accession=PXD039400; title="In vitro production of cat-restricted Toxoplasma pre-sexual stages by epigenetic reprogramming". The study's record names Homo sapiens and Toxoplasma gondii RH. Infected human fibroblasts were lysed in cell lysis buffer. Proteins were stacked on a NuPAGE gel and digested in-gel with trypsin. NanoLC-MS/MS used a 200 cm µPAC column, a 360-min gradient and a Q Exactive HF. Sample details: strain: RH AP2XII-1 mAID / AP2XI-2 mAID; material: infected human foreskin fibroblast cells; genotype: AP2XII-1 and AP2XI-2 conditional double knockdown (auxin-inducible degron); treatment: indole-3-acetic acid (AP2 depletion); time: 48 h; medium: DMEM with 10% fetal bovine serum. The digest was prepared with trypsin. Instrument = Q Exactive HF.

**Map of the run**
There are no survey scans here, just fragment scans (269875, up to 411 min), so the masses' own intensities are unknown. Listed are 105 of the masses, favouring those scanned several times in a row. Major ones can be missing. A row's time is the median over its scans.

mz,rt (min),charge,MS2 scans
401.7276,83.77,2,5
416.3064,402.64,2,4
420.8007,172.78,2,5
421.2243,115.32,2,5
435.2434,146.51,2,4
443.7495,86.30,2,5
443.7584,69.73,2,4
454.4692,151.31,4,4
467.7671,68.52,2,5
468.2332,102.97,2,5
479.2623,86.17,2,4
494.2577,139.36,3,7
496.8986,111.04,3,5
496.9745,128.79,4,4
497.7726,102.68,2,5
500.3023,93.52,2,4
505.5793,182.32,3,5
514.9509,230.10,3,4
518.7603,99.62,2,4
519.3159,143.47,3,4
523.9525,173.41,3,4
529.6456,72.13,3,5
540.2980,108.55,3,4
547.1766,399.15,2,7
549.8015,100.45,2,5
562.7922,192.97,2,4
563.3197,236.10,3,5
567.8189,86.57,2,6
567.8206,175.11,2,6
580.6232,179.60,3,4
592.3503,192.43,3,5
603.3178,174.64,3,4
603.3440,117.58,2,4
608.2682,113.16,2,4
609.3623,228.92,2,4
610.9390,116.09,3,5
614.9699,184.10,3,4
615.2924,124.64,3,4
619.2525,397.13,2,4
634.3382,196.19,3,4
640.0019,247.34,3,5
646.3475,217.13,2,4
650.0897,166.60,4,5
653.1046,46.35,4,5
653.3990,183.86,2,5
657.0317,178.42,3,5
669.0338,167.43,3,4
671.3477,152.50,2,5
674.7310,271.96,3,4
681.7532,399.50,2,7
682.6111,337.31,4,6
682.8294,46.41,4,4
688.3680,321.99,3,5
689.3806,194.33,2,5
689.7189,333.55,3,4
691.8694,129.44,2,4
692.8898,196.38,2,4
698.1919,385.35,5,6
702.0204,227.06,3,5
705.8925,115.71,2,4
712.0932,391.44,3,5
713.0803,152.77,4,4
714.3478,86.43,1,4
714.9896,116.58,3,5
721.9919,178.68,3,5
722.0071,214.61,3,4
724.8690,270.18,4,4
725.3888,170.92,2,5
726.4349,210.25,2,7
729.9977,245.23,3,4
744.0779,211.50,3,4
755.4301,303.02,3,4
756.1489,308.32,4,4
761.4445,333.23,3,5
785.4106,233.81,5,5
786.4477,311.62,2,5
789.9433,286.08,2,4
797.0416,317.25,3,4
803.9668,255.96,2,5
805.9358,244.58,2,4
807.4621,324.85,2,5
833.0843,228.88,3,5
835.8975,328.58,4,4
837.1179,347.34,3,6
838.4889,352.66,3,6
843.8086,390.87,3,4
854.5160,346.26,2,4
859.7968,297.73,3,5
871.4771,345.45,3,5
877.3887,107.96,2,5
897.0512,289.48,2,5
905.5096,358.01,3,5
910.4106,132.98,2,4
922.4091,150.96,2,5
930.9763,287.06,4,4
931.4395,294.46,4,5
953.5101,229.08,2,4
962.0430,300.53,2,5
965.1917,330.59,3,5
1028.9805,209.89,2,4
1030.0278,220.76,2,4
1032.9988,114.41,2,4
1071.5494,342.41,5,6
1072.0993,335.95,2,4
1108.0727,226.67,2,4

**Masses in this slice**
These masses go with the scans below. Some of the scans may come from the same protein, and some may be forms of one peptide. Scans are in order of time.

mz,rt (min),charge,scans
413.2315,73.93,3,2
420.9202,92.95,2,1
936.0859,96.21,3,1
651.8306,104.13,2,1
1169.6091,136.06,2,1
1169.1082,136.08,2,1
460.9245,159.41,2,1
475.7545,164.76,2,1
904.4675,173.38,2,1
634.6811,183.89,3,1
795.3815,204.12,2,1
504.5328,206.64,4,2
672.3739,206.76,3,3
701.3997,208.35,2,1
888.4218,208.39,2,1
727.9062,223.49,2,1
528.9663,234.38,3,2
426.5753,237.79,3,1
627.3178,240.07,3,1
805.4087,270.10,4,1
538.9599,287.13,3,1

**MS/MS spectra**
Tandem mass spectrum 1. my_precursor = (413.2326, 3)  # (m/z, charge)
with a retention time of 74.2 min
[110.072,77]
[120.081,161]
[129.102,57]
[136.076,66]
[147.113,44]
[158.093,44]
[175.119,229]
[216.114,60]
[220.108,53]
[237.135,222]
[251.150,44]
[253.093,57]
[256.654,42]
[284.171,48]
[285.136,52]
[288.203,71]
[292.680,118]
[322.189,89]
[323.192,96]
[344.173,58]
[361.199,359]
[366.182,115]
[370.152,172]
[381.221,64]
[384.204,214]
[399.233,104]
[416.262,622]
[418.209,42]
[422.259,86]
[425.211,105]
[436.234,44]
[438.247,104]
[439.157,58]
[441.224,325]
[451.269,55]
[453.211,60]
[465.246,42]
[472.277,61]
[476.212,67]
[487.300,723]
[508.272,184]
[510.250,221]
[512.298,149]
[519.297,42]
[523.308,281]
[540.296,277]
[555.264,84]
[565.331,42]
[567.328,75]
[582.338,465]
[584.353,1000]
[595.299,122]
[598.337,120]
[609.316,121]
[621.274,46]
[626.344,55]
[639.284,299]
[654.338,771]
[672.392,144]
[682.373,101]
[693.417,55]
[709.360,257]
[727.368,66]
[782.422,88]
Peak assignments: 110.072 = imm. H; 120.081 = imm. F; 158.093 = y1-17; 175.119 = y1; 237.135 = b2; 285.136 = internal-HF; 288.203 = y2; 292.680 = y5(2+); 384.204 = b3; 399.233 = y7(2+); 416.262 = y3; 418.209 = internal-FGVN; 441.224 = b4; 487.300 = y4; 512.298 = a5; 540.296 = b5; 567.328 = y5-17; 584.353 = y5; 626.344 = a6; 654.338 = b6
Assignment: VHFGVNPAQLR - 99%

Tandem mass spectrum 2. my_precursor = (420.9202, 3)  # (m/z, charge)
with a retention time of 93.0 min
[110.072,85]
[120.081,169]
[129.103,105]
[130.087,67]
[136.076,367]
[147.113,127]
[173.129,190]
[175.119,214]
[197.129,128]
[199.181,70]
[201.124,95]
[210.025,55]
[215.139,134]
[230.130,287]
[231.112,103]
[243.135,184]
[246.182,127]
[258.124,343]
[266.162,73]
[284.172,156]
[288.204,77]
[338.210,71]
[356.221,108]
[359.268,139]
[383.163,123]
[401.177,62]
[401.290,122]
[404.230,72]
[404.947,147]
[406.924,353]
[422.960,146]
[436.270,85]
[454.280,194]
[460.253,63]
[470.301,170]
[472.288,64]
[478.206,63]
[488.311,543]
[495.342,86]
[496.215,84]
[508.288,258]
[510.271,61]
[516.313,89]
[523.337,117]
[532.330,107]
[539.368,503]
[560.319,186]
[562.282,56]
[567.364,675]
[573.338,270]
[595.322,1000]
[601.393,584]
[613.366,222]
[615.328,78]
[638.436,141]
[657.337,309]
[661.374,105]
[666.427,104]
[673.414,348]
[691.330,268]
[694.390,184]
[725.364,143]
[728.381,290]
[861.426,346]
Peak assignments: 120.081 = imm. F; 175.119 = y1; 404.230 = y3-17; 436.270 = b4-18; 454.280 = b4; 508.288 = y4; 539.368 = a5; 567.364 = b5; 595.322 = y5; 638.436 = a6; 666.427 = b6; 694.390 = y6
Assignment: VRPTLVSSFVR - 99%

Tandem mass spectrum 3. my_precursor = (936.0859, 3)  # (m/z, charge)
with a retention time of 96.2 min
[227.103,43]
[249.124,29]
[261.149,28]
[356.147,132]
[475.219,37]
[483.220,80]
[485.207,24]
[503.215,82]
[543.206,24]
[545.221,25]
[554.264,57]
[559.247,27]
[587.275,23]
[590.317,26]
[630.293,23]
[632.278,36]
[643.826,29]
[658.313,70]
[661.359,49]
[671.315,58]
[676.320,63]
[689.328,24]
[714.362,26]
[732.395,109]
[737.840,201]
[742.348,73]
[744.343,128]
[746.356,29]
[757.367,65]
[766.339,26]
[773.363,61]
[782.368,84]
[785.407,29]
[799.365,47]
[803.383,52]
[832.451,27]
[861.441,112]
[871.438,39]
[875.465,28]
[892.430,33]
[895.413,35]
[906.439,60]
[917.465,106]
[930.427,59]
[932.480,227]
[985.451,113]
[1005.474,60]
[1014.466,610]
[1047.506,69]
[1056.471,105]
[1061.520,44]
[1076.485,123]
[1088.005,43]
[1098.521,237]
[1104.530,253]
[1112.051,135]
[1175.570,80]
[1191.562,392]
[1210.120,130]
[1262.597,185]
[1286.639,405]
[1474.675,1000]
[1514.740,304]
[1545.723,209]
Peak assignments: 227.103 = internal-PE; 249.124 = a2; 356.147 = internal-PEE; 485.207 = b4-18; 503.215 = b4; 587.275 = y12-18(2+); 590.317 = y5; 661.359 = y6; 671.315 = internal-PEEFPA; 732.395 = y7; 737.840 = y15(2+); 773.363 = y16(2+); 861.441 = y8; 930.427 = y20(2+); 932.480 = y9; 1005.474 = y22-18(2+); 1014.466 = y22(2+); 1047.506 = y10; 1088.005 = y23(2+); 1104.530 = y11; 1191.562 = y12; 1262.597 = y13; 1474.675 = y15; 1545.723 = y16
Assignment: EFPEEFPAAGADAPDASGDAEAAEEGKK - 99%

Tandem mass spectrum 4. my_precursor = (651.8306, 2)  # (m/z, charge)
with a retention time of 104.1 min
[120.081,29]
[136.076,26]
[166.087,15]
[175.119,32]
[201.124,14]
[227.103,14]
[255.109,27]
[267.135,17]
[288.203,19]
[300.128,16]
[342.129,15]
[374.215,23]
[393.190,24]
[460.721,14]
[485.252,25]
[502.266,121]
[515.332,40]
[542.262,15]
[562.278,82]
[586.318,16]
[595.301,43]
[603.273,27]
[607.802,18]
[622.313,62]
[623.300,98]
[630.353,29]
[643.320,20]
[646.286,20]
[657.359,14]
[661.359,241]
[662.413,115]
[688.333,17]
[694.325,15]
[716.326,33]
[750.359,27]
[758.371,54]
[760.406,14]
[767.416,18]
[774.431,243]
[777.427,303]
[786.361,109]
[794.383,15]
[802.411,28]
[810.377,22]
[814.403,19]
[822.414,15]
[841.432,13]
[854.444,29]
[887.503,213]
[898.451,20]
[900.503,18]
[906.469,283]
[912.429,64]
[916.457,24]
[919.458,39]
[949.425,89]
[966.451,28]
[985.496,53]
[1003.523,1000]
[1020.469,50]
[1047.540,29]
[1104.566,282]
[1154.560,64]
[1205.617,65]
Peak assignments: 120.081 = imm. F; 175.119 = y1; 227.103 = internal-PE; 288.203 = y2; 300.128 = b4; 342.129 = internal-PED; 502.266 = y8(2+); 515.332 = y4; 716.326 = internal-PEDFNI; 760.406 = y6-17; 777.427 = y6; 906.469 = y7; 1003.523 = y8
Assignment: AGGNPEDFNILR - 99%

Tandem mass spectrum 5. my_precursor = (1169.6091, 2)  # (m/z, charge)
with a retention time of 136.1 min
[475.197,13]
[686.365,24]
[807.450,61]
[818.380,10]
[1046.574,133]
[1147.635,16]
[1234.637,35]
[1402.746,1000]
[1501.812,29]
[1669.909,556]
Peak assignments: 807.450 = y9; 818.380 = b9-18; 1046.574 = y12; 1147.635 = y13; 1402.746 = y16; 1501.812 = y17; 1669.909 = y19
Assignment: GFAASSFPAVPASTPAAPAGPPGGVR selected as M+1 - 90%

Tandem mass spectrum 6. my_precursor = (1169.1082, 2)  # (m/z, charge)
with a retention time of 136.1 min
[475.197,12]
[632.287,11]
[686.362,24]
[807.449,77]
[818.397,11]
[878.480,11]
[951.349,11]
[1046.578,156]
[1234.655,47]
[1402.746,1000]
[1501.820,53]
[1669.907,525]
Peak assignments: 807.449 = y9; 878.480 = y10; 1046.578 = y12; 1234.655 = y14; 1402.746 = y16; 1501.820 = y17; 1669.907 = y19
Assignment: GFAASSFPAVPASTPAAPAGPPGGVR - 90%

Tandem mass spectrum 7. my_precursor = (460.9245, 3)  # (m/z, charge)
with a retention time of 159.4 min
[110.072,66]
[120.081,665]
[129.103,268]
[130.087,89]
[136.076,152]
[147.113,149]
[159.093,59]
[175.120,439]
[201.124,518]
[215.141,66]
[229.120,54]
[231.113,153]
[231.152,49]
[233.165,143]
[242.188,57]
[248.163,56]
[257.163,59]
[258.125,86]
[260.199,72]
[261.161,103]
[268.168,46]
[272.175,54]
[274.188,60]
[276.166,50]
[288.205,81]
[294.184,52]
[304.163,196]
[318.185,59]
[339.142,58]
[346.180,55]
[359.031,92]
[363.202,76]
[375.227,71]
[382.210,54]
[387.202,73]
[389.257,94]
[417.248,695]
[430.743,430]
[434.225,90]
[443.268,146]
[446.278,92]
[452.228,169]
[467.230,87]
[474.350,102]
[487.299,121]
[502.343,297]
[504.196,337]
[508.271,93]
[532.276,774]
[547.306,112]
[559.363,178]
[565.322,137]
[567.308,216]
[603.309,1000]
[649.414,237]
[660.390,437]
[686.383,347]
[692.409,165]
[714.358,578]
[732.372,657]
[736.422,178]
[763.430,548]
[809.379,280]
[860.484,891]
Peak assignments: 120.081 = imm. F; 175.120 = y1; 242.188 = b2; 258.125 = y4-17(2+); 304.163 = y2; 389.257 = b3; 417.248 = y3; 474.350 = a4; 502.343 = b4; 532.276 = y4; 603.309 = y5; 649.414 = b5
Assignment: KIFIFEADLER - 99%

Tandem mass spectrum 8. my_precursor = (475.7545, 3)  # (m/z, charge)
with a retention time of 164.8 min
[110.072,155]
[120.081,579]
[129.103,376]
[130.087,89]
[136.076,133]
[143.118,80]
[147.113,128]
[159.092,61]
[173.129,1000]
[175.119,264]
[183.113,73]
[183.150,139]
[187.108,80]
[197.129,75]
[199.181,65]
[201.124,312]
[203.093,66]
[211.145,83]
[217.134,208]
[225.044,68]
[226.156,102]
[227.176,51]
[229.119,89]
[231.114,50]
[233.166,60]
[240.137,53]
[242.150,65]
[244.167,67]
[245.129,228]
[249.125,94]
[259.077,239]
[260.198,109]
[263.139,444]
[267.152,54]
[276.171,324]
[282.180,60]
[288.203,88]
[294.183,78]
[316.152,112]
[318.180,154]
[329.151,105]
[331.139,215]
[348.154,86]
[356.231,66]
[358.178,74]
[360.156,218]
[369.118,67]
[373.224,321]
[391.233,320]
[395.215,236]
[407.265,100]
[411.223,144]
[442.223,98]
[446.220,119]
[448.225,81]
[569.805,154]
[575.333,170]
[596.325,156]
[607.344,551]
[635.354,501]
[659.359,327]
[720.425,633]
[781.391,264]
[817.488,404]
Peak assignments: -
Assignment: unassigned

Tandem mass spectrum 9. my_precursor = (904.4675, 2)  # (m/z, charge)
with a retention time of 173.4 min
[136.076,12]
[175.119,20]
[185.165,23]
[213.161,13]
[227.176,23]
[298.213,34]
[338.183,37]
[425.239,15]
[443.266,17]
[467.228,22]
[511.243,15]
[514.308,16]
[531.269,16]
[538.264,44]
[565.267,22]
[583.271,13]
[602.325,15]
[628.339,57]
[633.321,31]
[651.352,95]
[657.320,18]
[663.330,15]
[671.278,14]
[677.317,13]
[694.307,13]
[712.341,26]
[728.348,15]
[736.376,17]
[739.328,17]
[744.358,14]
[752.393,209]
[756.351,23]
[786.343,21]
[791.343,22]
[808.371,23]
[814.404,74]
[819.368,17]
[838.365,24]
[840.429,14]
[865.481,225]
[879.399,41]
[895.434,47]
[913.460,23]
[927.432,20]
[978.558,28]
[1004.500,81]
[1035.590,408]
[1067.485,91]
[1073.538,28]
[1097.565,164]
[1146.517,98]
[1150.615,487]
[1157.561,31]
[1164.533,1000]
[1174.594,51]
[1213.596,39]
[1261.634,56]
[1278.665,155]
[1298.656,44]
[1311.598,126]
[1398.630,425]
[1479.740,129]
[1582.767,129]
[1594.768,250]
Peak assignments: 136.076 = imm. Y; 175.119 = y1; 185.165 = a2; 213.161 = b2; 227.176 = internal-LL; 338.183 = y2; 467.228 = y3; 511.243 = b5-18; 538.264 = y4; 651.352 = y5; 657.320 = b6; 752.393 = y6; 865.481 = y7; 978.558 = y8; 1035.590 = y9; 1150.615 = y10; 1261.634 = y11-17; 1278.665 = y11; 1479.740 = y13; 1594.768 = y14
Assignment: LVDSNQDGLLTLAEYR selected as M+1 - 99%

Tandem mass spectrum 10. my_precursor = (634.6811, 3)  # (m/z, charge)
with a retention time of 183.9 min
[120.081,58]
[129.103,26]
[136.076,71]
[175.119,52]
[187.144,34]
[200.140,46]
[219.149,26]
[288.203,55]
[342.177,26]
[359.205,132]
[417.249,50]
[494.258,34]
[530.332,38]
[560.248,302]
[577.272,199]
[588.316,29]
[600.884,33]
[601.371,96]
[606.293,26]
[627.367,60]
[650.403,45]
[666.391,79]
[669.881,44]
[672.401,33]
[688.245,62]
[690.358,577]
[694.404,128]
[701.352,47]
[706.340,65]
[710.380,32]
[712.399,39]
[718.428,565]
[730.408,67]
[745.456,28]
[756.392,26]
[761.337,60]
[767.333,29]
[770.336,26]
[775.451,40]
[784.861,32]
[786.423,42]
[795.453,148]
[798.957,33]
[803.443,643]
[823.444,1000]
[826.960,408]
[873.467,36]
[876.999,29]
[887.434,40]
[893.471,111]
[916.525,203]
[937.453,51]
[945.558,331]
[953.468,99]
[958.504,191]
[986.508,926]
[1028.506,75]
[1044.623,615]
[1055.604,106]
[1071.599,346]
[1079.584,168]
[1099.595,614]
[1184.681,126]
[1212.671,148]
Peak assignments: 129.103 = a2; 136.076 = imm. Y; 175.119 = y1; 342.177 = y3-17; 359.205 = y3; 560.248 = y4-17; 577.272 = y4; 690.358 = y5; 694.404 = b7; 786.423 = y6-17; 795.453 = a8; 803.443 = y6; 823.444 = b8; 873.467 = y14(2+); 916.525 = y7; 986.508 = b9; 1071.599 = a10; 1079.584 = y8; 1099.595 = b10; 1184.681 = a11; 1212.671 = b11
Assignment: GVVRPNAEYLLLW(diox)PSR - 90%

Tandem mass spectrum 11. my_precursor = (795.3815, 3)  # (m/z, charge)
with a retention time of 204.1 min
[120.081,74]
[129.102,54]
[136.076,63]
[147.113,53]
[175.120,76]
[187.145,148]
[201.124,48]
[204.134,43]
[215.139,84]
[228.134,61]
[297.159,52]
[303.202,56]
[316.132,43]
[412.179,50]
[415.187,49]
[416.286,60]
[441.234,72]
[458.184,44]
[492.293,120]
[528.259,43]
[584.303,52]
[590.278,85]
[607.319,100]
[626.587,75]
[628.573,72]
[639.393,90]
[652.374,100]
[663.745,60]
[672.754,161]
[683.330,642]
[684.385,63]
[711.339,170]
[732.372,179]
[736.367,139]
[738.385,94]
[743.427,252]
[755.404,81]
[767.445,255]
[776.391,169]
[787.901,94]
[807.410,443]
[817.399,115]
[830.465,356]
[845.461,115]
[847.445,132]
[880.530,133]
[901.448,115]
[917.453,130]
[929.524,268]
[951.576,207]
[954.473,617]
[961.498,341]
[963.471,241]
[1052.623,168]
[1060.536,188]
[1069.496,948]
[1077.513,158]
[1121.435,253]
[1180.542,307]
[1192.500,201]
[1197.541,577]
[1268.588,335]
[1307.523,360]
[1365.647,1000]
Peak assignments: -
Assignment: no peptide assigned

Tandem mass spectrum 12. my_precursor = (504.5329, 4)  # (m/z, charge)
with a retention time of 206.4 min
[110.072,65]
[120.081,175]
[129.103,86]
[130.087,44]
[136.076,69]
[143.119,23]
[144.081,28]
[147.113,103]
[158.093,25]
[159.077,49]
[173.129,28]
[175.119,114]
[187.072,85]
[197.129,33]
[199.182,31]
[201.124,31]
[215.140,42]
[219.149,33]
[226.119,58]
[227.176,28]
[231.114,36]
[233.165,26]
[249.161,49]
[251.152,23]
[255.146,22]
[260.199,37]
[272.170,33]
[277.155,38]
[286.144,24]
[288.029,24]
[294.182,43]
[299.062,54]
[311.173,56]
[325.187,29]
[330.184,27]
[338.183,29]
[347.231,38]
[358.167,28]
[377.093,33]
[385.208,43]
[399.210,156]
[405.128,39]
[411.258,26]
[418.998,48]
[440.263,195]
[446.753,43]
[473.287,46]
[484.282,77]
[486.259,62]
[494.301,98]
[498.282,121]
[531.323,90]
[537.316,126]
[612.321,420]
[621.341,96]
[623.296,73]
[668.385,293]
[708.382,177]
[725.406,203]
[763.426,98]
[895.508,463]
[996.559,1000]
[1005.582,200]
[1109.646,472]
Peak assignments: 110.072 = imm. H; 158.093 = y1-17; 159.077 = a2; 173.129 = internal-SL-28; 175.119 = y1; 187.072 = b2; 197.129 = internal-VP; 199.182 = internal-LL-28; 201.124 = internal-SL; 215.140 = internal-LT; 227.176 = internal-LL; 251.152 = internal-HL; 385.208 = internal-PSSL; 399.210 = y3; 498.282 = y4; 612.321 = y5; 621.341 = internal-PSSLVH; 708.382 = y6-17; 725.406 = y6; 895.508 = y8; 996.559 = y9; 1109.646 = y10
Assignment: GEVPSSLVHLTGLLNVSHR - 99%

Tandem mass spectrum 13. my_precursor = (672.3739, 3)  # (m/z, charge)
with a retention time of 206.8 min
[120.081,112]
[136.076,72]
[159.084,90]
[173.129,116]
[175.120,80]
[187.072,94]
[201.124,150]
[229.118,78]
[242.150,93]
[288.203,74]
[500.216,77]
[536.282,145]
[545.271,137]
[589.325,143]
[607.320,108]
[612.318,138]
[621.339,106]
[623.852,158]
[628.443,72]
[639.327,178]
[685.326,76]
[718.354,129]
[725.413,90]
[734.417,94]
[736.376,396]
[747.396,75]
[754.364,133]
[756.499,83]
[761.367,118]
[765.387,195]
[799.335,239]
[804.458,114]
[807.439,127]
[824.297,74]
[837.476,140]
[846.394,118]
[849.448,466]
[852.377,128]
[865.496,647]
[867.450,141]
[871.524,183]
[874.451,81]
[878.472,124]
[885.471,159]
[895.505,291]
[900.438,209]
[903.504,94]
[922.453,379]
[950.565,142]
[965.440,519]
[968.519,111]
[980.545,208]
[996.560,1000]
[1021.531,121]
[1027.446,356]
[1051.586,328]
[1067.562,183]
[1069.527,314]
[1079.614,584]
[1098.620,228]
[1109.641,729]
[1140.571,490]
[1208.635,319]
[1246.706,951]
Same neutral mass as scan 12, at another charge and at about the same time. Recurring here: scan 12's b2, y1, y5, y6, y8, y9 and y10.
Peak assignments: 175.120 = y1; 187.072 = b2; 589.325 = b12(2+); 612.318 = y5; 621.339 = internal-PSSLVH; 623.852 = y11(2+); 725.413 = y6; 865.496 = y16(2+); 878.472 = y8-17; 895.505 = y8; 996.560 = y9; 1109.641 = y10; 1246.706 = y11
Assignment: GEVPSSLVHLTGLLNVSHR - 99%

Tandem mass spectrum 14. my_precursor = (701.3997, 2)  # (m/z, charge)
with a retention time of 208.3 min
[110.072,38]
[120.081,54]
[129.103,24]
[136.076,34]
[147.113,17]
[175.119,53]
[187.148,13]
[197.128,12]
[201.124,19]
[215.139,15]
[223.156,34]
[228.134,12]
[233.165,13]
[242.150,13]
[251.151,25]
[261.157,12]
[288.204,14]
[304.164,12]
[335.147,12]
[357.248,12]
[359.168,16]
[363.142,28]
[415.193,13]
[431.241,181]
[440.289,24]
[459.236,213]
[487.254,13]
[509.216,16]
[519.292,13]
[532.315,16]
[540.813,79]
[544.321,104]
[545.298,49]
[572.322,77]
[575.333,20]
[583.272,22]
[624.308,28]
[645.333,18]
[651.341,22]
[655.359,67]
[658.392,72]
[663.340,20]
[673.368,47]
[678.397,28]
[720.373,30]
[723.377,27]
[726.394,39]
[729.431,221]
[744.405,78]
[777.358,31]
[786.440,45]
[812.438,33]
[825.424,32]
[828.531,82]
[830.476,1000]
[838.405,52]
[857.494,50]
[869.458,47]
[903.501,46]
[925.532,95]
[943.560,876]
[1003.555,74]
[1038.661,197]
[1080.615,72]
Peak assignments: 110.072 = imm. H; 175.119 = y1; 197.128 = internal-LT-18; 215.139 = internal-LT; 223.156 = internal-LH-28; 242.150 = internal-LQ; 251.151 = internal-LH; 304.164 = y2; 415.193 = y3-17; 431.241 = a4; 459.236 = b4; 540.813 = y9(2+); 545.298 = y4; 572.322 = b5; 655.359 = b6-18; 658.392 = y5; 673.368 = b6; 726.394 = b7-18; 729.431 = y6; 744.405 = b7; 830.476 = y7; 857.494 = b8; 943.560 = y8; 1080.615 = y9
Assignment: (pyro)-QPLHLTALLQER - 99%

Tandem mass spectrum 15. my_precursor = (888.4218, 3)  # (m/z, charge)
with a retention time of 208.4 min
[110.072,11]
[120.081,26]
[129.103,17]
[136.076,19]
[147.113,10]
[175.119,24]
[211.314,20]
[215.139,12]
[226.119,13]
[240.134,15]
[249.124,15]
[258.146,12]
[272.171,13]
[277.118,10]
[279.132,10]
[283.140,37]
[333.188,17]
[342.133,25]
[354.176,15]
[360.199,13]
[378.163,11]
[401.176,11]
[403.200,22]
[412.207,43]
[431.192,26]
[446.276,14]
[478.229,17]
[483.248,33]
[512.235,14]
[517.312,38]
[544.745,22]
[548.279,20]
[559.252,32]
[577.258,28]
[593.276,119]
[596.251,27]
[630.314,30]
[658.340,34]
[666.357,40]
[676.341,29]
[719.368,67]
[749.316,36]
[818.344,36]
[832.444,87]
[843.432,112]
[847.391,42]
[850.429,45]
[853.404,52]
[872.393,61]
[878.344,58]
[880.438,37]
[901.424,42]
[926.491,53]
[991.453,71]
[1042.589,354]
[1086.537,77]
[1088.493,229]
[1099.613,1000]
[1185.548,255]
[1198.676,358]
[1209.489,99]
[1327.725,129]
Peak assignments: -
Assignment: no confident match

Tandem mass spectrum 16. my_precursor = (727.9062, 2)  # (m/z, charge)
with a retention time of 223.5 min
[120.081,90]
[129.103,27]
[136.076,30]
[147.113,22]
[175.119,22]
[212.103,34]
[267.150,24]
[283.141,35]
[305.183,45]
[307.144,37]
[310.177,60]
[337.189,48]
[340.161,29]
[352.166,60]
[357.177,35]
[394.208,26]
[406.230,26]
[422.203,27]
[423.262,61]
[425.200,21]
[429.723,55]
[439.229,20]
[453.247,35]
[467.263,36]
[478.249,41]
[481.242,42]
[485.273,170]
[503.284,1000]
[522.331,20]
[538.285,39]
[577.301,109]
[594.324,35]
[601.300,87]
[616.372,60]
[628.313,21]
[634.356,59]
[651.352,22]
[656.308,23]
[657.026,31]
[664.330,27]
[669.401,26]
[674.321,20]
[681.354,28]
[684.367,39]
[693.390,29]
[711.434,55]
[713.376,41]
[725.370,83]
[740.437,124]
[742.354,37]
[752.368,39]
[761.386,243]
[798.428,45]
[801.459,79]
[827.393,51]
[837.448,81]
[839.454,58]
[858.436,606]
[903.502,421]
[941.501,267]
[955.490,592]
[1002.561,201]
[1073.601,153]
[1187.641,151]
Peak assignments: 120.081 = imm. F; 129.103 = y1-18; 136.076 = imm. Y; 147.113 = y1; 283.141 = internal-PNA; 310.177 = y2; 340.161 = internal-GPNA; 406.230 = y3-17; 423.262 = y3; 453.247 = b5; 522.331 = y4; 594.324 = y10(2+); 669.401 = y5; 740.437 = y6; 903.502 = y7; 1002.561 = y8; 1073.601 = y9; 1187.641 = y10
Assignment: IGPNAVYAFVLYK - 99%

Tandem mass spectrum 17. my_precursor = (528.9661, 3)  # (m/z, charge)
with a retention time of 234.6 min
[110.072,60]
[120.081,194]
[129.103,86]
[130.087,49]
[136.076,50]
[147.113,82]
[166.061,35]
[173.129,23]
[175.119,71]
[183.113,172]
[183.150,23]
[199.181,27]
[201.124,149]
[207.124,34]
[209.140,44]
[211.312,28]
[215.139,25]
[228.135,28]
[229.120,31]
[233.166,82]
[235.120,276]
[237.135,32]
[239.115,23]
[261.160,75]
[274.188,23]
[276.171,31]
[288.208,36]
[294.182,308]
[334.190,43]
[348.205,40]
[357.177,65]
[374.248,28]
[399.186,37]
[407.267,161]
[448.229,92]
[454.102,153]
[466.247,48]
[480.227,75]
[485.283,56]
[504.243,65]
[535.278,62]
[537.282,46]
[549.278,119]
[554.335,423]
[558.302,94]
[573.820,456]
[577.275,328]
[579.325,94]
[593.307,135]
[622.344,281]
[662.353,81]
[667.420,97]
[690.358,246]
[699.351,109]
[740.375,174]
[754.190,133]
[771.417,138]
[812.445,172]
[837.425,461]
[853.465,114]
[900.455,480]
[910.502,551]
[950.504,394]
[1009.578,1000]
Peak assignments: 110.072 = imm. H; 120.081 = imm. F; 129.103 = y1-18; 130.087 = y1-17; 147.113 = y1; 201.124 = a2; 207.124 = internal-PH-28; 209.140 = internal-HV-28; 229.120 = b2; 233.166 = internal-LF-28; 235.120 = internal-PH; 237.135 = internal-HV; 261.160 = internal-LF; 276.171 = y2-18; 294.182 = y2; 334.190 = internal-PHV; 348.205 = internal-LPH; 357.177 = internal-NEL; 374.248 = internal-LFL; 407.267 = y3; 448.229 = internal-PHVN; 504.243 = internal-NELF; 554.335 = y4; 558.302 = b5-18; 573.820 = y9(2+); 577.275 = internal-PHVNE; 622.344 = y10(2+); 667.420 = y5; 690.358 = internal-PHVNEL; 771.417 = b7-18; 900.455 = b8-18; 910.502 = y7; 1009.578 = y8
Assignment: EVLPHVNELFLFK - 99%

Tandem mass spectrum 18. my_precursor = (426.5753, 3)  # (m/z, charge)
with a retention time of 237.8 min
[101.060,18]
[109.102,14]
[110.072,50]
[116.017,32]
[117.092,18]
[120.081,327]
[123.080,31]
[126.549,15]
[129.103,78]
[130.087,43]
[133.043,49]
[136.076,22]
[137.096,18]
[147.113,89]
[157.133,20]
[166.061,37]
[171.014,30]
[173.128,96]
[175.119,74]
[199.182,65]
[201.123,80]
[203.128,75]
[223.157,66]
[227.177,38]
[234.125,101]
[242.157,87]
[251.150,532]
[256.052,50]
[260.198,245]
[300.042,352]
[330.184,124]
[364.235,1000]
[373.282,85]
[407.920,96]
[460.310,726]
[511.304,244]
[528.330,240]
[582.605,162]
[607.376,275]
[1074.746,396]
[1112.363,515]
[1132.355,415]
Peak assignments: 110.072 = imm. H; 120.081 = imm. F; 129.103 = y1-18; 130.087 = y1-17; 133.043 = imm. C(cam); 147.113 = y1; 173.128 = internal-SL-28; 199.182 = internal-LL-28; 201.123 = internal-SL; 223.157 = a2; 227.177 = internal-LL; 251.150 = b2; 260.198 = y2; 364.235 = b3; 373.282 = y3; 460.310 = y4; 511.304 = b4; 607.376 = y5
Assignment: LHLFC(cam)FSLLK - 99%

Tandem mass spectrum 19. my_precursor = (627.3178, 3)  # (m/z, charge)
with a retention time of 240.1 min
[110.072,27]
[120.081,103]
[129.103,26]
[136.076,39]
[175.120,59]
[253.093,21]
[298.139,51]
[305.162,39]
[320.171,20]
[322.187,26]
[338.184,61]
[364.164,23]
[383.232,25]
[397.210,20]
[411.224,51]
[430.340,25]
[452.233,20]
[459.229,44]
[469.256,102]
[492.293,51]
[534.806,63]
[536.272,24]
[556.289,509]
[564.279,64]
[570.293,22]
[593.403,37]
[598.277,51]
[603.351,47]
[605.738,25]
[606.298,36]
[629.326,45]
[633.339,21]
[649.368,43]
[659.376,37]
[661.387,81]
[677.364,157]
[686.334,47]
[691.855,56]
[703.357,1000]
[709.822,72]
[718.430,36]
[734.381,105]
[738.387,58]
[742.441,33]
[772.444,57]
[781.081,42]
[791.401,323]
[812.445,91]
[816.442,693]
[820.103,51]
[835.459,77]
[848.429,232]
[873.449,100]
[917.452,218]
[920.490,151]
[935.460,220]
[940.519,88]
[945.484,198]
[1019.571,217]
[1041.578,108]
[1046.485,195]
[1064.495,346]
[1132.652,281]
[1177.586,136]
Peak assignments: 110.072 = imm. H; 120.081 = imm. F; 175.120 = y1; 305.162 = y2-17; 320.171 = b3-18; 322.187 = y2; 338.184 = b3; 364.164 = internal-HPE; 397.210 = internal-PEIG; 452.233 = y3-17; 459.229 = b9-18(2+); 469.256 = y3; 556.289 = y4; 564.279 = b5; 649.368 = a6; 677.364 = b6; 686.334 = y5-17; 703.357 = y5; 734.381 = b7; 816.442 = y6; 848.429 = b8; 917.452 = b9-18; 935.460 = b9; 945.484 = y7; 1046.485 = b10-18; 1064.495 = b10; 1177.586 = b11
Assignment: VTHPEIGNSELFSFFR - 99%

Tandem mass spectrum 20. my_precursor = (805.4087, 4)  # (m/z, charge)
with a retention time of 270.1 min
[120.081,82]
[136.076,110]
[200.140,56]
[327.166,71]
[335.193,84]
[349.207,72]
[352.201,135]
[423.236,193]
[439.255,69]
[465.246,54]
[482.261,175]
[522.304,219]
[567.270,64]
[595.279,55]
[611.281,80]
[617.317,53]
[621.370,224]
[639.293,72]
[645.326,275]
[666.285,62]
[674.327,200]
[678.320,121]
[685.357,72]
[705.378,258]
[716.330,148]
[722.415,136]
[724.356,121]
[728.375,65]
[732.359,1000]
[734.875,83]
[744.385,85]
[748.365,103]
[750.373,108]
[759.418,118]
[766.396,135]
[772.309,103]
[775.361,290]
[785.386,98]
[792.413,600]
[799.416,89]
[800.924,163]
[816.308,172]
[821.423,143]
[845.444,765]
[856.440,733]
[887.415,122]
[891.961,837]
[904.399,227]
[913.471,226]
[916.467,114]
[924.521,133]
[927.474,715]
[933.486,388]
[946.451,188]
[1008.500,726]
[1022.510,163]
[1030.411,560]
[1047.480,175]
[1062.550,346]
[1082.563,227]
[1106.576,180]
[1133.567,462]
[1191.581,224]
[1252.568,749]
Peak assignments: 120.081 = imm. F; 136.076 = imm. Y; 335.193 = y3; 352.201 = b3; 423.236 = b4; 482.261 = y4; 522.304 = b5; 611.281 = internal-PDQQAA; 621.370 = b6; 645.326 = y5; 674.327 = y11-18(2+); 722.415 = b7; 728.375 = b14(2+); 732.359 = y6; 792.413 = b15(2+); 845.444 = y7; 856.440 = b16(2+); 891.961 = b17(2+); 927.474 = b18(2+); 1008.500 = y8; 1252.568 = y10
Assignment: TIHAVVTLEAAHPDQQAALDEYISYFTSK - 99%

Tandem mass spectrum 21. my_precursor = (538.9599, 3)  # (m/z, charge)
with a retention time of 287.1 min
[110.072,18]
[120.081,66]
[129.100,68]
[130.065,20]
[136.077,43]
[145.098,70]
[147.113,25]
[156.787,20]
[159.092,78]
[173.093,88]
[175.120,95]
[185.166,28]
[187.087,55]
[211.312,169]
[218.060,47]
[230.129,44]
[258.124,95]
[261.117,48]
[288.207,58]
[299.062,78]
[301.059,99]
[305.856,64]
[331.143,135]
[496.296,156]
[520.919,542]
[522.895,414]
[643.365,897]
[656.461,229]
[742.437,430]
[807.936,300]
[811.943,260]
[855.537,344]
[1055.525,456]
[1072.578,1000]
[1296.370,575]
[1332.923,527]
Peak assignments: 110.072 = imm. H; 120.081 = imm. F; 145.098 = a2; 159.092 = imm. W; 173.093 = b2; 175.120 = y1; 218.060 = internal-GC(cam); 230.129 = internal-AW-28; 258.124 = internal-AW; 288.207 = y2; 331.143 = internal-LGC(cam); 496.296 = y4; 643.365 = y5; 742.437 = y6; 807.936 = precursor(2+); 1072.578 = y9
Assignment: TAAWLGC(cam)LVFHALR - 99%

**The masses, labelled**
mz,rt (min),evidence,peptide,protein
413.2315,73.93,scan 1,VHFGVNPAQLR,Uncharacterized protein (A0A7J6KD72)
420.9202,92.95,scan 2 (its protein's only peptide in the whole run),VRPTLVSSFVR,Regulator of chromosome condensation (RCC1) repeat-containing protein (B9Q726) (rests on one peptide)
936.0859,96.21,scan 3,EFPEEFPAAGADAPDASGDAEAAEEGKK,Uncharacterized protein (A0A7J6KD72)
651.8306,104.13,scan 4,AGGNPEDFNILR,Uncharacterized protein (A0A7J6KD72)
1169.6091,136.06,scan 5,GFAASSFPAVPASTPAAPAGPPGGVR selected as M+1,SPOC domain-containing protein (V4ZJI3)
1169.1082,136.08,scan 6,GFAASSFPAVPASTPAAPAGPPGGVR,SPOC domain-containing protein (V4ZJI3)
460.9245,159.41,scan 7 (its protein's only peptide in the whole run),KIFIFEADLER,Putative C2H2 type zinc-finger protein (B6KBH5) (rests on one peptide)
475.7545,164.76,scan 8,unknown,-
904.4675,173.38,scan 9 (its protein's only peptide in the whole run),LVDSNQDGLLTLAEYR selected as M+1,EF hand domain-containing protein (B6KAQ0) (rests on one peptide)
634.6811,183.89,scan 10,GVVRPNAEYLLLW(diox)PSR,Uncharacterized protein (A0A7J6KD72)
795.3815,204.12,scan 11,unknown,-
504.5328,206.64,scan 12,GEVPSSLVHLTGLLNVSHR,SPOC domain-containing protein (V4ZJI3)
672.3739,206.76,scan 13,GEVPSSLVHLTGLLNVSHR,SPOC domain-containing protein (V4ZJI3)
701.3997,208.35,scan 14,(pyro)-QPLHLTALLQER,SPOC domain-containing protein (V4ZJI3)
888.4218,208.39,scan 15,unknown,-
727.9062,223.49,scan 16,IGPNAVYAFVLYK,SPOC domain-containing protein (V4ZJI3)
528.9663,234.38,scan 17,EVLPHVNELFLFK,Uncharacterized protein (A0A7J6KD72)
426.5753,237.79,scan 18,LHLFC(cam)FSLLK,Uncharacterized protein (A0A7J6KD72)
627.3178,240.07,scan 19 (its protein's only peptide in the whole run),VTHPEIGNSELFSFFR,EF hand domain-containing protein (B6KAQ0) (rests on one peptide)
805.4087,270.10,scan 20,TIHAVVTLEAAHPDQQAALDEYISYFTSK,SPOC domain-containing protein (V4ZJI3)
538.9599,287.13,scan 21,TAAWLGC(cam)LVFHALR,Uncharacterized protein (A0A7J6KD72)

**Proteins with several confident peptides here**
- Scans 1, 3, 4, 10, 17, 18 and 21: 7 peptides of Uncharacterized protein (TGRH88_007150, A0A7J6KD72, Toxoplasma gondii). These scans cover residues 57-67, 105-114, 118-133, 141-168, 289-302, 310-321 and 332-344 of its 964 residues.
- Scans 5, 6, 12, 13, 14, 16 and 20: 5 peptides of SPOC domain-containing protein (BN1205_065600, V4ZJI3, Toxoplasma gondii). These scans cover residues 176-188, 361-372, 386-411, 470-488 and 498-526 of its 704 residues.
- Scans 9 and 19: 2 peptides of EF hand domain-containing protein (BN1205_078590, B6KAQ0, Toxoplasma gondii). These scans cover residues 111-142 of its 149 residues.